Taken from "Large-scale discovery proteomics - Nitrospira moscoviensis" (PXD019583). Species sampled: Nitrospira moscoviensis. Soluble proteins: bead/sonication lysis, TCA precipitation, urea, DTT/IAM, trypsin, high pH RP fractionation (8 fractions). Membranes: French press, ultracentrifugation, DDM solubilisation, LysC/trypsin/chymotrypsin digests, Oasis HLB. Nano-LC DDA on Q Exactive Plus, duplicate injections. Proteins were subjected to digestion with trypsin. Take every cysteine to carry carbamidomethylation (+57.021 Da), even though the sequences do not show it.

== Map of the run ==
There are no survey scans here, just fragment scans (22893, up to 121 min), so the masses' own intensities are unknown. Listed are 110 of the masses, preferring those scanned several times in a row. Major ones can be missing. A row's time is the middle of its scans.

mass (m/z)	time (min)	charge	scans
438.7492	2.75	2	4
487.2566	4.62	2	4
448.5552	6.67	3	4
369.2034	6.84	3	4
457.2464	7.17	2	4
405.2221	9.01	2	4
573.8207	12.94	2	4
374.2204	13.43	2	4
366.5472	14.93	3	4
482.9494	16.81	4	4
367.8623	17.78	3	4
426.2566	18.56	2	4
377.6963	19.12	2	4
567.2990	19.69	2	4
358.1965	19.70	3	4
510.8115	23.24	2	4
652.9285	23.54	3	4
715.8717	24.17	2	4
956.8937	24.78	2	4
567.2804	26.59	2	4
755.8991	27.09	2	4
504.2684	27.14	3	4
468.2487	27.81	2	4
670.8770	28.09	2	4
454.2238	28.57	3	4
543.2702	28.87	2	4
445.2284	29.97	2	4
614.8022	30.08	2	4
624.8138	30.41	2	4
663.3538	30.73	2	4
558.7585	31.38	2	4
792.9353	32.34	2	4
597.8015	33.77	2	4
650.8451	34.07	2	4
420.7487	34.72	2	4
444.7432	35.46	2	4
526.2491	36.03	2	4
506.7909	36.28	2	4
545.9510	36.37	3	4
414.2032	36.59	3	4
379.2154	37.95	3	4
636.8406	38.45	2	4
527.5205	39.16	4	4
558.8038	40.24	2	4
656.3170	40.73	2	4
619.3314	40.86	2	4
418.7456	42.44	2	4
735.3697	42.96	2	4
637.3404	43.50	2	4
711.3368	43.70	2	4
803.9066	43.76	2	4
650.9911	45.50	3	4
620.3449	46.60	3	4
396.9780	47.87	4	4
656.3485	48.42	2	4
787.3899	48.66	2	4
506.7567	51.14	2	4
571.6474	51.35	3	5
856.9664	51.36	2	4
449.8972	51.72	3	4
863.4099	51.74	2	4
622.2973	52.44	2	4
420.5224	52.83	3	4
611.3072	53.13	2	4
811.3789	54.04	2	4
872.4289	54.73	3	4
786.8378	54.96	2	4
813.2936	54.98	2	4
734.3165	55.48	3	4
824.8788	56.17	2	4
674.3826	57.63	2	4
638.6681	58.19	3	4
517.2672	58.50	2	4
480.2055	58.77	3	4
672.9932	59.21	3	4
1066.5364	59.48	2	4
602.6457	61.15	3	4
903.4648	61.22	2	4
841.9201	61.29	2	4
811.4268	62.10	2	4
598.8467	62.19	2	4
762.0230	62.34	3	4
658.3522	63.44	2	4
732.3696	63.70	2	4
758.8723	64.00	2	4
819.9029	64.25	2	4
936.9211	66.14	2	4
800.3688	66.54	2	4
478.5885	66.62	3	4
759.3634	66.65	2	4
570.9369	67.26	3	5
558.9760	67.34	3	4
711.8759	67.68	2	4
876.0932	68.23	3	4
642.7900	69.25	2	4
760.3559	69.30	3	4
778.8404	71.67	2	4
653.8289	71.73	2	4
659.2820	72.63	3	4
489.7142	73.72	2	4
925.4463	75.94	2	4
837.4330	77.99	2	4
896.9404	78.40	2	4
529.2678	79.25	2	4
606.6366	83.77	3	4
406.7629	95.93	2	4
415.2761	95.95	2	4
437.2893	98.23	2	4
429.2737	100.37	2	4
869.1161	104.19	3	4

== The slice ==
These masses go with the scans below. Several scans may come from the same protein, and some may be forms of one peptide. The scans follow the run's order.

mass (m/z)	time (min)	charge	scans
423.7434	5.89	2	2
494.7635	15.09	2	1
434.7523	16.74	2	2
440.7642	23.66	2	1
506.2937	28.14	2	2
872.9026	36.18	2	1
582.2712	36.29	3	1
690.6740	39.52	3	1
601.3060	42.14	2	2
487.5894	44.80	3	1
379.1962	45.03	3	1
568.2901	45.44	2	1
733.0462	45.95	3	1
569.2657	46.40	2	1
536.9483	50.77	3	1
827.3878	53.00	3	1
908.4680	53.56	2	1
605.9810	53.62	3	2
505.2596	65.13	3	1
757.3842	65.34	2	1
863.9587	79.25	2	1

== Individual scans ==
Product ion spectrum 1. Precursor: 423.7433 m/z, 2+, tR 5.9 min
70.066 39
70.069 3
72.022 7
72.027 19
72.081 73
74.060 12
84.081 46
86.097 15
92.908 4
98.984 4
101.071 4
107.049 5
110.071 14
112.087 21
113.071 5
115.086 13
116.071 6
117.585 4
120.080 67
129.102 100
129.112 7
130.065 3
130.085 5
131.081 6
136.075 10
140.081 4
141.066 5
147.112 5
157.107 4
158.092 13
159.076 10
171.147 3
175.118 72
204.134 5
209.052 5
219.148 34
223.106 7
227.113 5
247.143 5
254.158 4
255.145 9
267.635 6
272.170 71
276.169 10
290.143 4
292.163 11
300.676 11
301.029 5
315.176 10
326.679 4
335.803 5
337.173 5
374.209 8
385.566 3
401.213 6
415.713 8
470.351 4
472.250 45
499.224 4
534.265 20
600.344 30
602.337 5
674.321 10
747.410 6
Best candidate: VFKAEPR, 99%
Protein: Molybdopterin molybdenumtransferase (moeA, A0A0K2GGH8)
Interpreted peaks:
70.07 → P immonium
72.08 → V immonium
84.08 → K-NH3 immonium
112.09 → R-NH3 immonium
120.08 → F immonium
129.11 → R immonium
157.11 → y1-H2O+
158.09 → y1-NH3+
175.12 → y1+
219.15 → a2+
247.14 → b2+
254.16 → y2-H2O+
255.15 → y2-NH3+
272.17 → y2+
276.17 → FK internal
292.16 → y5-NH3++
300.68 → y5++
374.21 → y6++
401.21 → y3+
472.25 → y4+
600.34 → y5+
747.41 → y6+

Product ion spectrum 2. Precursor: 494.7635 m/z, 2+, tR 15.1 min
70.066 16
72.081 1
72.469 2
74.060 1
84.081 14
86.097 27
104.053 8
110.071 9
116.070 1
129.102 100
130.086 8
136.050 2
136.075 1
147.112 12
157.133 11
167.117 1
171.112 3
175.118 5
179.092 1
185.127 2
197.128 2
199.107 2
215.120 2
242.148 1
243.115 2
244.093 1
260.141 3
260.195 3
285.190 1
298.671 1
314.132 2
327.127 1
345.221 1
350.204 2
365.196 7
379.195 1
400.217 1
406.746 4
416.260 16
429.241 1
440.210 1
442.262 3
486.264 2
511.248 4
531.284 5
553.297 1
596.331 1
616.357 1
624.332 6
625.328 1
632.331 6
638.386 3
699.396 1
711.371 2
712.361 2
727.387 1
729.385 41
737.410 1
Best candidate: MKPTDAGLR, 99%
Protein: Uncharacterized protein (NITMOv2_2378, A0A0K2GCW5)
Interpreted peaks:
70.07 → P immonium
74.06 → T immonium
84.08 → K-NH3 immonium
86.10 → L/I immonium
104.05 → M immonium
175.12 → y1+
242.15 → AGL internal
243.12 → b2-NH3+
244.09 → DAG internal
260.14 → b2+
314.13 → PTD internal
345.22 → y3+
365.20 → y7++
416.26 → y4+
429.24 → y8++
531.28 → y5+
632.33 → y6+
711.37 → y7-H2O+
712.36 → y7-NH3+
729.39 → y7+

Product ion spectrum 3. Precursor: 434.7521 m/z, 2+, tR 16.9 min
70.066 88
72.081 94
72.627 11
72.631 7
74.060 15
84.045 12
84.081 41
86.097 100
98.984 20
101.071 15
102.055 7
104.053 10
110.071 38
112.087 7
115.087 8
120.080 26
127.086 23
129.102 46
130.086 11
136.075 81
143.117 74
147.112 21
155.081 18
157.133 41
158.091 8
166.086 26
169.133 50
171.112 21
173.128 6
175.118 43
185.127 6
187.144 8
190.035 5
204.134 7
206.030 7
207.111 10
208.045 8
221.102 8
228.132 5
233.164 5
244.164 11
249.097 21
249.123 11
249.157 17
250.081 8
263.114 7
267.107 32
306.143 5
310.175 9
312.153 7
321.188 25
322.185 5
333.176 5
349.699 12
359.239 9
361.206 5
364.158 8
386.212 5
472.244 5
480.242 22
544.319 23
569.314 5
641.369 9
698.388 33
Best candidate: AVGPGQAIR, 98%
Protein: Molybdopterin molybdenumtransferase (moeA, A0A0K2GGH8)
Interpreted peaks:
70.07 → P immonium
72.08 → V immonium
84.05 → Q-NH3 immonium
86.10 → L/I immonium
101.07 → Q immonium
112.09 → R-NH3 immonium
127.09 → GP-CO internal
143.12 → a2+
155.08 → GP internal
157.13 → AI-CO internal
158.09 → y1-NH3+
171.11 → b2+
175.12 → y1+
185.13 → AI internal
228.13 → b3+
321.19 → y6++
349.70 → y7++
359.24 → y3+
544.32 → y5+
641.37 → y6+
698.39 → y7+

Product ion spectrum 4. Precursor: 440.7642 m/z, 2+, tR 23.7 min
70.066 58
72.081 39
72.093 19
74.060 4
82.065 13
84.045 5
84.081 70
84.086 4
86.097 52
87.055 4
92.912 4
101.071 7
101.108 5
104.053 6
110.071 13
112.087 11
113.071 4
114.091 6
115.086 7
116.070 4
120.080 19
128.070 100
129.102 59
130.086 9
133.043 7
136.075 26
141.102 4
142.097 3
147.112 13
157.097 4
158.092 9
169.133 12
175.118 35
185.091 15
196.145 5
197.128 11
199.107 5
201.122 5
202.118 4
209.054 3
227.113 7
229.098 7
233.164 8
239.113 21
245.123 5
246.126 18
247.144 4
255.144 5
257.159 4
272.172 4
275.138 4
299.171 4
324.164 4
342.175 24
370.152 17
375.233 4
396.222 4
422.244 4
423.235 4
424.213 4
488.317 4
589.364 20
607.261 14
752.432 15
Best candidate: KYTISLR, 99%
Protein: Phenylalanine--tRNA ligase alpha subunit (pheS, A0A0K2G826)
Interpreted peaks:
74.06 → T immonium
84.08 → K-NH3 immonium
86.10 → L/I immonium
101.11 → a1+
112.09 → R-NH3 immonium
136.08 → Y immonium
158.09 → y1-NH3+
175.12 → y1+
275.14 → b2-NH3+
375.23 → y3+
488.32 → y4+
589.36 → y5+
752.43 → y6+

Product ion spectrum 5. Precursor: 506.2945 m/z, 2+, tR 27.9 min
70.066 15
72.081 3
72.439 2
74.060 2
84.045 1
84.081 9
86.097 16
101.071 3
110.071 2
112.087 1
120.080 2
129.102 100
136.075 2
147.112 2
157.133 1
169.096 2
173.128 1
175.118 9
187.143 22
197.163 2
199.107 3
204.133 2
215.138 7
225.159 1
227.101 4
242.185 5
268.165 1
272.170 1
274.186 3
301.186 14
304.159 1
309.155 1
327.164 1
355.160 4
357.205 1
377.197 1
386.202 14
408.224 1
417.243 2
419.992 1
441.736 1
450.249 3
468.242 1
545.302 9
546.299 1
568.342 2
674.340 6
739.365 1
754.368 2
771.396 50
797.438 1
Best candidate: TLASAPAVPGK, 99%
Protein: Phenylalanine--tRNA ligase alpha subunit (pheS, A0A0K2G826)
Interpreted peaks:
70.07 → P immonium
72.08 → V immonium
74.06 → a1+
84.08 → K-NH3 immonium
86.10 → L/I immonium
129.10 → y1-H2O+
147.11 → y1+
187.14 → a2+
204.13 → y2+
215.14 → b2+
268.17 → b3-H2O+
301.19 → y3+
327.16 → ASAP internal
568.34 → y6+

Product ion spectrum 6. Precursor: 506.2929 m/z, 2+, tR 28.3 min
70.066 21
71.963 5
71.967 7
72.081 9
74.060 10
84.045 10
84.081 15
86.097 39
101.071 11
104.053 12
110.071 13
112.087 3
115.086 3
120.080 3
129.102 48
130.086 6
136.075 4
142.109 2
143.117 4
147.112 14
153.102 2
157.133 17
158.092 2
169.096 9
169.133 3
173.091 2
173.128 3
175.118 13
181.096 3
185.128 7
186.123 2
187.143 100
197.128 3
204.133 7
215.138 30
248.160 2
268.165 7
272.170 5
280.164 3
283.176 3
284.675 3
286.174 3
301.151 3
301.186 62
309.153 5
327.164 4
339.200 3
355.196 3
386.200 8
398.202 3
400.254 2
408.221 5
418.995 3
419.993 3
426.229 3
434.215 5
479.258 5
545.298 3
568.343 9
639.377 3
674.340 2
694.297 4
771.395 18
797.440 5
The same precursor as scan 5 and at about the same time. Recurring here: scan 5's b2+, y1+, y2+, y3+ and y6+.
Best candidate: TLASAPAVPGK, 99%
Protein: Phenylalanine--tRNA ligase alpha subunit (pheS, A0A0K2G826)
Interpreted peaks:
70.07 → P immonium
72.08 → V immonium
74.06 → a1+
84.08 → K-NH3 immonium
86.10 → L/I immonium
129.10 → y1-H2O+
130.09 → y1-NH3+
147.11 → y1+
157.13 → LA-CO internal
169.10 → AP internal
185.13 → LA internal
186.12 → y2-H2O+
187.14 → a2+
197.13 → b2-H2O+
204.13 → y2+
215.14 → b2+
268.17 → b3-H2O+
283.18 → y3-H2O+
284.68 → y6++
286.17 → b3+
301.19 → y3+
327.16 → ASAP internal
339.20 → APAV internal
355.20 → b4-H2O+
400.25 → y4+
426.23 → b5-H2O+
568.34 → y6+
639.38 → y7+
797.44 → y9+

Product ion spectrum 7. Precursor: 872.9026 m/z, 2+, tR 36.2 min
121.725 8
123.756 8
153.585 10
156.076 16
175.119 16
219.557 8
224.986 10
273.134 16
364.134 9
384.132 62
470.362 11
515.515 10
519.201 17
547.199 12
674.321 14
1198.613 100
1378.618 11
Best candidate: MDHYPVQLSGGEQQR, 90%
Protein: Putative transporter subunit: ATP-binding component of ABC superfamily (ybbA, A0A0K2G6Z6)
Interpreted peaks:
175.12 → y1+
384.13 → b3+
519.20 → a4+
547.20 → b4+
674.32 → y6+
1198.61 → y11+

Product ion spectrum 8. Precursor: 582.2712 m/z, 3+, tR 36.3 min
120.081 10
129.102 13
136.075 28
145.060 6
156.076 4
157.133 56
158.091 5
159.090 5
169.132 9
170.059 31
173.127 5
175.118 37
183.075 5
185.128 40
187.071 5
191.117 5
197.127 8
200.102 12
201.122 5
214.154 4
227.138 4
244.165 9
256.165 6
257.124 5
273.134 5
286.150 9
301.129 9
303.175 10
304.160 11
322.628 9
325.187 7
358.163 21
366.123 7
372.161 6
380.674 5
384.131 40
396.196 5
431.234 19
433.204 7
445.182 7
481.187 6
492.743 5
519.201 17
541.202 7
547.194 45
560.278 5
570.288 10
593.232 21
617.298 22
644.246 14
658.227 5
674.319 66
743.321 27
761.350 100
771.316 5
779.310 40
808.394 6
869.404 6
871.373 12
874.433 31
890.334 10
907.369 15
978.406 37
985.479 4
Same neutral mass as scan 7, at another charge and at about the same time. Shared peaks include scan 7's b3+, b4+, y1+ and y6+.
Best candidate: MDHYPVQLSGGEQQR, 99%
Protein: Putative transporter subunit: ATP-binding component of ABC superfamily (ybbA, A0A0K2G6Z6)
Interpreted peaks:
136.08 → Y immonium
145.06 → SG internal
158.09 → y1-NH3+
169.13 → PV-CO internal
173.13 → LS-CO internal
175.12 → y1+
187.07 → GE internal
197.13 → PV internal
201.12 → LS internal
257.12 → QQ internal
273.13 → HY-CO internal
286.15 → y2-NH3+
301.13 → HY internal
303.18 → y2+
322.63 → b5++
325.19 → PVQ internal
366.12 → b3-H2O+
372.16 → b6++
384.13 → b3+
431.23 → y3+
519.20 → a4+
547.19 → b4+
560.28 → y4+
617.30 → y5+
644.25 → b5+
674.32 → y6+
743.32 → b6+
761.35 → y7+
871.37 → b7+
874.43 → y8+

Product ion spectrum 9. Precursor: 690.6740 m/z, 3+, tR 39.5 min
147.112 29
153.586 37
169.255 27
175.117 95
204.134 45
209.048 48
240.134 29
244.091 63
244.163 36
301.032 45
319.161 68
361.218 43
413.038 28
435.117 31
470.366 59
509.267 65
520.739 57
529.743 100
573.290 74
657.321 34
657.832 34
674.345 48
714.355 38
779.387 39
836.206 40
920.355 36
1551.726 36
Best candidate: GADTVLKVEDTEHTPDSVR with an M+1 precursor, 90%
Protein: Molybdopterin molybdenumtransferase (moeA, A0A0K2GGH8)
Interpreted peaks:
175.12 → y1+
244.09 → b3+
361.22 → y3+
573.29 → y5+
657.32 → y6-NH3+
674.35 → y6+

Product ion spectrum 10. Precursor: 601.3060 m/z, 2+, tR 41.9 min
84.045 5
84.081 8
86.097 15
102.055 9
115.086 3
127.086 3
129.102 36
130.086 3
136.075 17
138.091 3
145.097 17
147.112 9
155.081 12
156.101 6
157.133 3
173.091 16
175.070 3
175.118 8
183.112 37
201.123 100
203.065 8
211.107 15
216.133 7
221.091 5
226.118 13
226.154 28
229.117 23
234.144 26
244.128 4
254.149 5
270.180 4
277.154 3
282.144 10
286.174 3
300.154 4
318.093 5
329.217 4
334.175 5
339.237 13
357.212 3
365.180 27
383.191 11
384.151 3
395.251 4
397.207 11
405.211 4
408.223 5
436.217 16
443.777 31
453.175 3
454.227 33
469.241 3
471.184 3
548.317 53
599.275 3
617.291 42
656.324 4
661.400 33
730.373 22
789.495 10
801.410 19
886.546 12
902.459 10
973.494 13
Best candidate: EVATAIYGYSK, 99%
Protein: Pyruvate:ferredoxin oxidoreductase alpha subunit (forA, A0A0K2G835)
Interpreted peaks:
84.05 → E-H2O immonium
84.08 → K-NH3 immonium
86.10 → L/I immonium
102.06 → a1+
129.10 → y1-H2O+
130.09 → y1-NH3+
136.08 → Y immonium
145.10 → AT-CO internal
147.11 → y1+
155.08 → AT-H2O internal
173.09 → AT internal
201.12 → a2+
211.11 → b2-H2O+
216.13 → y2-H2O+
221.09 → YG internal
226.12 → ATA-H2O internal
229.12 → b2+
234.14 → y2+
244.13 → ATA internal
277.15 → IY internal
282.14 → b3-H2O+
286.17 → TAI internal
300.15 → b3+
334.18 → IYG internal
357.21 → ATAI internal
383.19 → b4-H2O+
384.15 → YGY internal
397.21 → y3+
405.21 → AIYG internal
436.22 → y4-H2O+
454.23 → y4+
471.18 → YGYS internal
599.28 → y5-H2O+
617.29 → y5+
730.37 → y6+
801.41 → y7+
902.46 → y8+
973.49 → y9+

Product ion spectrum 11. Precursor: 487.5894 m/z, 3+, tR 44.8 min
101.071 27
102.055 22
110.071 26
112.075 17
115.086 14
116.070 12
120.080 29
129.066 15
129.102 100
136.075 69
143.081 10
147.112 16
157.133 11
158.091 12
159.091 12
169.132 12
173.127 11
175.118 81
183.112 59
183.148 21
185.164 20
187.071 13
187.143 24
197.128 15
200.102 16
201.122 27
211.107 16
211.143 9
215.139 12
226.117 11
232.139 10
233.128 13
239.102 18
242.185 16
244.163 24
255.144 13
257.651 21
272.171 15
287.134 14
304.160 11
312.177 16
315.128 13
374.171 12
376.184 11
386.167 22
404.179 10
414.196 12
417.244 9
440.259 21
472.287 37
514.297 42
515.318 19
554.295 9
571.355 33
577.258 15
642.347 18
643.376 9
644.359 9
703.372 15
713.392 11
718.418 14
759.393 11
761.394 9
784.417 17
Best candidate: VGEQYVAAGAPIER with an M+1 precursor, 99%
Protein: Phenylalanine--tRNA ligase alpha subunit (pheS, A0A0K2G826)
Interpreted peaks:
101.07 → Q immonium
102.06 → E immonium
129.10 → a2+
136.08 → Y immonium
158.09 → y1-NH3+
175.12 → y1+
200.10 → AAG internal
226.12 → GAP internal
257.65 → y4++
287.13 → y2-NH3+
304.16 → y2+
315.13 → GEQ internal
414.20 → b4+
417.24 → y3+
514.30 → y4+
577.26 → b5+
642.35 → y6+
713.39 → y7+
784.42 → y8+

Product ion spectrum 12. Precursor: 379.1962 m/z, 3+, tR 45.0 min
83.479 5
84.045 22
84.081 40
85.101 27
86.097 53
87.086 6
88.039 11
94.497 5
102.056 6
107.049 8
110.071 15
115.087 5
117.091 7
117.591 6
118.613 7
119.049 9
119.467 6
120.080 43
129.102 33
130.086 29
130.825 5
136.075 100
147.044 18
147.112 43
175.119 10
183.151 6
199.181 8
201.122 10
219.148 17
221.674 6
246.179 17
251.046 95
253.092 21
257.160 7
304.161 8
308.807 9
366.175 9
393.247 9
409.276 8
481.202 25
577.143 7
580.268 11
Best candidate: DIHDVYFVK, 99%
Protein: Phenylalanine--tRNA ligase alpha subunit (pheS, A0A0K2G826)
Interpreted peaks:
84.08 → K-NH3 immonium
86.10 → L/I immonium
88.04 → a1+
110.07 → H immonium
120.08 → F immonium
129.10 → y1-H2O+
130.09 → y1-NH3+
136.08 → Y immonium
147.11 → y1+
201.12 → a2+
246.18 → y2+
253.09 → HD internal
366.18 → b3+
393.25 → y3+
481.20 → b4+
580.27 → b5+

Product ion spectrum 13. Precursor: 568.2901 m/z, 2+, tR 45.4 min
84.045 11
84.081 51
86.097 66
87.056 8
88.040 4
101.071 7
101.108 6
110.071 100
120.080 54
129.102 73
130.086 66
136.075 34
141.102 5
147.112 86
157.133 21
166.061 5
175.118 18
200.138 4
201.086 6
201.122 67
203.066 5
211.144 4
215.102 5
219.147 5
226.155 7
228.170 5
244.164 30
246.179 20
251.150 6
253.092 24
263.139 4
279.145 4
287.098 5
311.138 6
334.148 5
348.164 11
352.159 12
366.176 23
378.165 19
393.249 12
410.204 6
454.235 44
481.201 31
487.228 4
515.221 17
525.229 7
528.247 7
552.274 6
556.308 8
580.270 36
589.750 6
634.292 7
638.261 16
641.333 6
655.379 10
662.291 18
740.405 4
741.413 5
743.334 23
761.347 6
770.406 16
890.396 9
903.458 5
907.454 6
The same neutral mass as scan 12, in a different charge state and at about the same time. Shared peaks include that scan's b3+, b4+, b5+, y1+, y2+ and y3+.
Best candidate: DIHDVYFVK, 99%
Protein: Phenylalanine--tRNA ligase alpha subunit (pheS, A0A0K2G826)
Interpreted peaks:
84.08 → K-NH3 immonium
86.10 → L/I immonium
88.04 → a1+
101.11 → K immonium
110.07 → H immonium
120.08 → F immonium
129.10 → y1-H2O+
130.09 → y1-NH3+
136.08 → Y immonium
147.11 → y1+
201.12 → a2+
215.10 → DV internal
228.17 → y2-H2O+
246.18 → y2+
251.15 → IH internal
253.09 → HD internal
263.14 → VY internal
311.14 → YF internal
348.16 → b3-H2O+
352.16 → HDV internal
366.18 → b3+
378.17 → DVY internal
393.25 → y3+
410.20 → VYF internal
454.24 → y7++
481.20 → b4+
515.22 → HDVY internal
525.23 → DVYF internal
552.27 → a5+
556.31 → y4+
580.27 → b5+
655.38 → y5+
743.33 → b6+
770.41 → y6+
890.40 → b7+
907.45 → y7+

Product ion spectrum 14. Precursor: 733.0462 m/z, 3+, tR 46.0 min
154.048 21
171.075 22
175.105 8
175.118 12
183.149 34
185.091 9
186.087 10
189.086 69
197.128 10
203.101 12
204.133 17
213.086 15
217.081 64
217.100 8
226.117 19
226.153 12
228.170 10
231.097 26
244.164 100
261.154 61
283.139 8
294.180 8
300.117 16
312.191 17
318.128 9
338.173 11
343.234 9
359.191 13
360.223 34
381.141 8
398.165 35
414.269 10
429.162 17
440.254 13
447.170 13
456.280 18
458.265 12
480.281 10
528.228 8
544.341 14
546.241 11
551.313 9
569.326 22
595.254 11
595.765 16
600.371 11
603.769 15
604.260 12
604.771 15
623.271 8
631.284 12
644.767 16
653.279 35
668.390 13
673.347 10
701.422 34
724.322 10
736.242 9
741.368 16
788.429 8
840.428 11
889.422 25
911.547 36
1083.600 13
Best candidate: SETEVKTNPQGDPITSVAVPK, 99%
Protein: Pyruvate:ferredoxin oxidoreductase alpha subunit (forA, A0A0K2G835)
Interpreted peaks:
189.09 → a2+
217.08 → b2+
226.15 → y2-H2O+
244.16 → y2+
283.14 → PQG internal
294.18 → PIT-H2O internal
300.12 → b3-H2O+
312.19 → PIT internal
318.13 → b3+
343.23 → y3+
359.19 → TSVA internal
398.17 → PQGD internal
414.27 → y4+
429.16 → b4-H2O+
447.17 → b4+
456.28 → y9++
528.23 → b5-H2O+
546.24 → b5+
569.33 → PITSVA internal
600.37 → y6+
701.42 → y7+
889.42 → b8+
911.55 → y9+
1083.60 → y11+

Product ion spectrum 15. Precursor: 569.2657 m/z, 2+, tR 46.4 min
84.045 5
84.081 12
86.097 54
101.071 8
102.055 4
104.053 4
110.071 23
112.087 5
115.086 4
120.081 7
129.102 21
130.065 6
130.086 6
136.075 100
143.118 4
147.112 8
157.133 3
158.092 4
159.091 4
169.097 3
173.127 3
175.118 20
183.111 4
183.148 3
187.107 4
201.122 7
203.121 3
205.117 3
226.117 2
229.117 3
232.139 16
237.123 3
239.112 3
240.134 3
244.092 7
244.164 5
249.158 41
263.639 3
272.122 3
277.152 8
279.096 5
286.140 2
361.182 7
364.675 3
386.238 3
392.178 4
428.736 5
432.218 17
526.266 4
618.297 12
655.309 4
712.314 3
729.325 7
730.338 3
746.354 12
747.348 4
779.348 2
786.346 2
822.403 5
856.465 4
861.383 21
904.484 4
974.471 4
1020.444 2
Best candidate: YLDQWAEGR, 99%
Protein: Pleiotropic regulatory protein (degT, A0A0K2GGR5)
Interpreted peaks:
84.05 → E-H2O immonium
86.10 → L/I immonium
101.07 → Q immonium
102.06 → E immonium
112.09 → R-NH3 immonium
136.08 → Y immonium
158.09 → y1-NH3+
159.09 → W immonium
175.12 → y1+
201.12 → LD-CO internal
229.12 → LD internal
232.14 → y2+
244.09 → DQ internal
249.16 → a2+
277.15 → b2+
361.18 → y3+
364.68 → y6-H2O++
392.18 → b3+
432.22 → y4+
618.30 → y5+
729.33 → y6-NH3+
746.35 → y6+
861.38 → y7+
974.47 → y8+

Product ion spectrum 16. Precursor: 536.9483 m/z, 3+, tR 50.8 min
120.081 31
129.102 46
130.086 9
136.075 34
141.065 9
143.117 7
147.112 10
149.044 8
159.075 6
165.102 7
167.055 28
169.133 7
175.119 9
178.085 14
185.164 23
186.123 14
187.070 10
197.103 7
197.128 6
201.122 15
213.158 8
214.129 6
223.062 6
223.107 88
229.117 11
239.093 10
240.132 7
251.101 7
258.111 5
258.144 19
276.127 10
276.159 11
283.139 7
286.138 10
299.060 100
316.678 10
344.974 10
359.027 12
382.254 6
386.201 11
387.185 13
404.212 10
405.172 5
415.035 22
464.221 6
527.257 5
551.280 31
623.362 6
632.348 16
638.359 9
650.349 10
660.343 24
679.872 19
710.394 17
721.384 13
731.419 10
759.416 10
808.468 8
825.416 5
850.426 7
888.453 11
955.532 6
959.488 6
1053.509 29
Best candidate: SYGRPVVEAVFQEK, 99%
Protein: Molybdopterin molybdenumtransferase (moeA, A0A0K2GGH8)
Interpreted peaks:
120.08 → F immonium
129.10 → y1-H2O+
130.09 → y1-NH3+
136.08 → Y immonium
147.11 → y1+
169.13 → PV-CO internal
197.13 → PV internal
201.12 → VE-CO internal
214.13 → GR internal
223.11 → a2+
229.12 → VE internal
251.10 → b2+
258.14 → y2-H2O+
386.20 → y3-H2O+
387.19 → y3-NH3+
404.21 → y3+
405.17 → FQE internal
464.22 → b4+
551.28 → y4+
632.35 → a6+
650.35 → y5+
660.34 → b6+
679.87 → y12++
721.38 → y6+
731.42 → a7+
759.42 → b7+
850.43 → y7+
888.45 → b8+
959.49 → b9+
Likely also present: ADVIVEYDGKPMDSPTHLR [z=4] - y1+ 175.12, b2+ 187.07, b3+ 286.14, y5+ 623.36, y6+ 710.39, y7+ 825.42, y9+ 1053.51

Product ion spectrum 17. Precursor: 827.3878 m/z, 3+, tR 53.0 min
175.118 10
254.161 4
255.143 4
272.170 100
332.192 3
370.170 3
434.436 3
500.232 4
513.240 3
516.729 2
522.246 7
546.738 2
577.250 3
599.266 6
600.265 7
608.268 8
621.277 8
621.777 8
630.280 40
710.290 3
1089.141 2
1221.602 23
Best candidate: no reliable match

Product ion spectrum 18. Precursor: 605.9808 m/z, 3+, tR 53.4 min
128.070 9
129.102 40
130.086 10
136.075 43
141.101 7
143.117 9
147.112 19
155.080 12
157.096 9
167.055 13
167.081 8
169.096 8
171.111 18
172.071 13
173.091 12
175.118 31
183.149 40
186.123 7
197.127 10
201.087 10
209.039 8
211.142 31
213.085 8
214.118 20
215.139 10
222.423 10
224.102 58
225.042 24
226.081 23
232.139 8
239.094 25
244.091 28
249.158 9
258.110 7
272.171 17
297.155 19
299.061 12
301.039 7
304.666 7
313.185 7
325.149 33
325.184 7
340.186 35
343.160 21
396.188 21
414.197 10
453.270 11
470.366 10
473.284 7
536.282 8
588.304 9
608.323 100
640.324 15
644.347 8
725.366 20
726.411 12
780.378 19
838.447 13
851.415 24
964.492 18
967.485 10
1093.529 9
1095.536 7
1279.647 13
Best candidate: ENVAVPLELAGDPHAGAR, 99%
Protein: Putative transporter subunit: ATP-binding component of ABC superfamily (ybbA, A0A0K2G6Z6)
Interpreted peaks:
175.12 → y1+
226.08 → b2-H2O+
244.09 → b2+
304.67 → y6++
325.15 → b3-H2O+
340.19 → PLE internal
343.16 → b3+
396.19 → b4-H2O+
414.20 → b4+
453.27 → PLEL internal
608.32 → y6+
780.38 → y8+
851.42 → y9+
964.49 → y10+
1093.53 → y11+

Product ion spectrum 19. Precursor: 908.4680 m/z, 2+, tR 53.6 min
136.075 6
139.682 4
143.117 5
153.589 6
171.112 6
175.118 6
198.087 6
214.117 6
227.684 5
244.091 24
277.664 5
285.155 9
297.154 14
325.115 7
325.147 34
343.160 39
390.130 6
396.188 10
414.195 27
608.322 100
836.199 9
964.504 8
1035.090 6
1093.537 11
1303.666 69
Same neutral mass as scan 18, in a different charge state and at about the same time. Shared peaks include that scan's b2+, b3+, b4+, y1+, y6+ and y11+.
Best candidate: ENVAVPLELAGDPHAGAR, 90%
Protein: Putative transporter subunit: ATP-binding component of ABC superfamily (ybbA, A0A0K2G6Z6)
Interpreted peaks:
143.12 → VA-CO internal
171.11 → VA internal
175.12 → y1+
214.12 → NV internal
244.09 → b2+
285.16 → NVA internal
325.15 → b3-H2O+
343.16 → b3+
396.19 → b4-H2O+
414.20 → b4+
608.32 → y6+
1093.54 → y11+
1303.67 → y13+

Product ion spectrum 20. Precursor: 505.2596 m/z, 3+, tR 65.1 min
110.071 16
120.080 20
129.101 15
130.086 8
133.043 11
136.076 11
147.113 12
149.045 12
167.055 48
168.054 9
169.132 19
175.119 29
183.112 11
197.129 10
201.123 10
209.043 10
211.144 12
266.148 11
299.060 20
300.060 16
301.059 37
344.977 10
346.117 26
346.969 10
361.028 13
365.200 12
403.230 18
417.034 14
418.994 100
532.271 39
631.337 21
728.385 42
Best candidate: ANCLIDVPVEVER, 99%
Protein: Molybdopterin molybdenumtransferase (moeA, A0A0K2GGH8)
Interpreted peaks:
133.04 → C(cam) immonium
175.12 → y1+
346.12 → b3+
403.23 → y3+
532.27 → y4+
631.34 → y5+
728.39 → y6+

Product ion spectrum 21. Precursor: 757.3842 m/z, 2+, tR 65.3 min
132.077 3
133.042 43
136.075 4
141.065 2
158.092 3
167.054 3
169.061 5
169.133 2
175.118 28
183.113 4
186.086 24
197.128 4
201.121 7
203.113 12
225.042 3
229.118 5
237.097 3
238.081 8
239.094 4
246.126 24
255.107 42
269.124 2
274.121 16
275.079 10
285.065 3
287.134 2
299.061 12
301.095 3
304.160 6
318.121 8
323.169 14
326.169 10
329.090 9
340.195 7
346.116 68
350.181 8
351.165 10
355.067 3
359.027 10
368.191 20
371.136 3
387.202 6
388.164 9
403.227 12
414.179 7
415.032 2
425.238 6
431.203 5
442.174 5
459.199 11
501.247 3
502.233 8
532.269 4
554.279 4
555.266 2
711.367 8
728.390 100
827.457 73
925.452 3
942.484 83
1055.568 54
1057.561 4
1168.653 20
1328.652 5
The same neutral mass as scan 20, in a different charge state and at about the same time. The peaks in common include scan 20's b3+, y1+, y3+, y4+ and y6+.
Best candidate: ANCLIDVPVEVER, 99%
Protein: Molybdopterin molybdenumtransferase (moeA, A0A0K2GGH8)
Interpreted peaks:
133.04 → C(cam) immonium
158.09 → a2+
169.06 → b2-NH3+
169.13 → VP-CO internal
175.12 → y1+
186.09 → b2+
197.13 → VP internal
201.12 → ID-CO internal
229.12 → ID internal
246.13 → CL-CO internal
274.12 → CL internal
275.08 → NC internal
287.13 → y2-NH3+
304.16 → y2+
318.12 → a3+
326.17 → PVE internal
329.09 → b3-NH3+
346.12 → b3+
387.20 → CLI internal
388.16 → NCL internal
403.23 → y3+
425.24 → IDVP internal
431.20 → a4+
442.17 → b4-NH3+
459.20 → b4+
501.25 → NCLI internal
502.23 → CLID internal
532.27 → y4+
554.28 → PVEVE internal
711.37 → y6-NH3+
728.39 → y6+
827.46 → y7+
925.45 → y8-NH3+
942.48 → y8+
1055.57 → y9+
1168.65 → y10+

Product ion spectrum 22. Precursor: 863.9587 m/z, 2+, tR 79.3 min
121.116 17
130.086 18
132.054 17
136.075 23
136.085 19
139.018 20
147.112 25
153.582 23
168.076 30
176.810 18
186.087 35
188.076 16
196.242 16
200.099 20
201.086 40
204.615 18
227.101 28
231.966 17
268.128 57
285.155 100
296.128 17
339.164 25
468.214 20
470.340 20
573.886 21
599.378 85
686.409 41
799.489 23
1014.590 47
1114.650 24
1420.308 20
Best candidate: QGVAEEVSQLSPELLK, 90%
Protein: Phenylalanine--tRNA ligase alpha subunit (pheS, A0A0K2G826)
Interpreted peaks:
130.09 → y1-NH3+
147.11 → y1+
168.08 → b2-H2O+
186.09 → b2+
201.09 → AE internal
227.10 → PE internal
268.13 → b3-NH3+
285.16 → b3+
339.16 → b4-NH3+
468.21 → b5-NH3+
599.38 → y5+
686.41 → y6+
799.49 → y7+
1014.59 → y9+

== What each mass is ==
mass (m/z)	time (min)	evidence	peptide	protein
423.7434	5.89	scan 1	VFKAEPR	moeA
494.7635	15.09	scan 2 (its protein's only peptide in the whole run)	MKPTDAGLR	Uncharacterized protein (A0A0K2GCW5) (rests on one peptide)
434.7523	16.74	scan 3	AVGPGQAIR	moeA
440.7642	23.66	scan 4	KYTISLR	pheS
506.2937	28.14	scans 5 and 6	TLASAPAVPGK	pheS
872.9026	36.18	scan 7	MDHYPVQLSGGEQQR	ybbA
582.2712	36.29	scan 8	MDHYPVQLSGGEQQR	ybbA
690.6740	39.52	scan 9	GADTVLKVEDTEHTPDSVR with an M+1 precursor	moeA
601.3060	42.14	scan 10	EVATAIYGYSK	forA
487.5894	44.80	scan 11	VGEQYVAAGAPIER with an M+1 precursor	pheS
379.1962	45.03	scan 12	DIHDVYFVK	pheS
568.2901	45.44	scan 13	DIHDVYFVK	pheS
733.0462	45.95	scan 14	SETEVKTNPQGDPITSVAVPK	forA
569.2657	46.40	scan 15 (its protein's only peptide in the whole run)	YLDQWAEGR	degT (rests on one peptide)
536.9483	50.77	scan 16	SYGRPVVEAVFQEK	moeA
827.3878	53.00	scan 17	no label	-
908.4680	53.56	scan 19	ENVAVPLELAGDPHAGAR	ybbA
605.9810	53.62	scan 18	ENVAVPLELAGDPHAGAR	ybbA
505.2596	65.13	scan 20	ANCLIDVPVEVER	moeA
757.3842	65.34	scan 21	ANCLIDVPVEVER	moeA
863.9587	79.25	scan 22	QGVAEEVSQLSPELLK	pheS

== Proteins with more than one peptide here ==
- Scans 1, 3, 9, 16, 20 and 21: 5 peptides of Molybdopterin molybdenumtransferase (moeA, A0A0K2GGH8). These scans cover residues 97-105, 115-140, 332-345 and 386-398 of its 432 residues.
- Scans 4, 5, 6, 11, 12, 13 and 22: 5 peptides of Phenylalanine--tRNA ligase alpha subunit (pheS, A0A0K2G826). These scans cover residues 75-88, 218-233, 244-250, 306-314 and 370-380 of its 521 residues.
- Scans 7, 8, 18 and 19: 2 peptides of Putative transporter subunit: ATP-binding component of ABC superfamily (ybbA, A0A0K2G6Z6). These scans cover residues 102-119 and 133-147 of its 234 residues.
- Scans 10 and 14: 2 peptides of Pyruvate:ferredoxin oxidoreductase alpha subunit (forA, A0A0K2G835). These scans cover residues 2-22 and 376-386 of its 444 residues.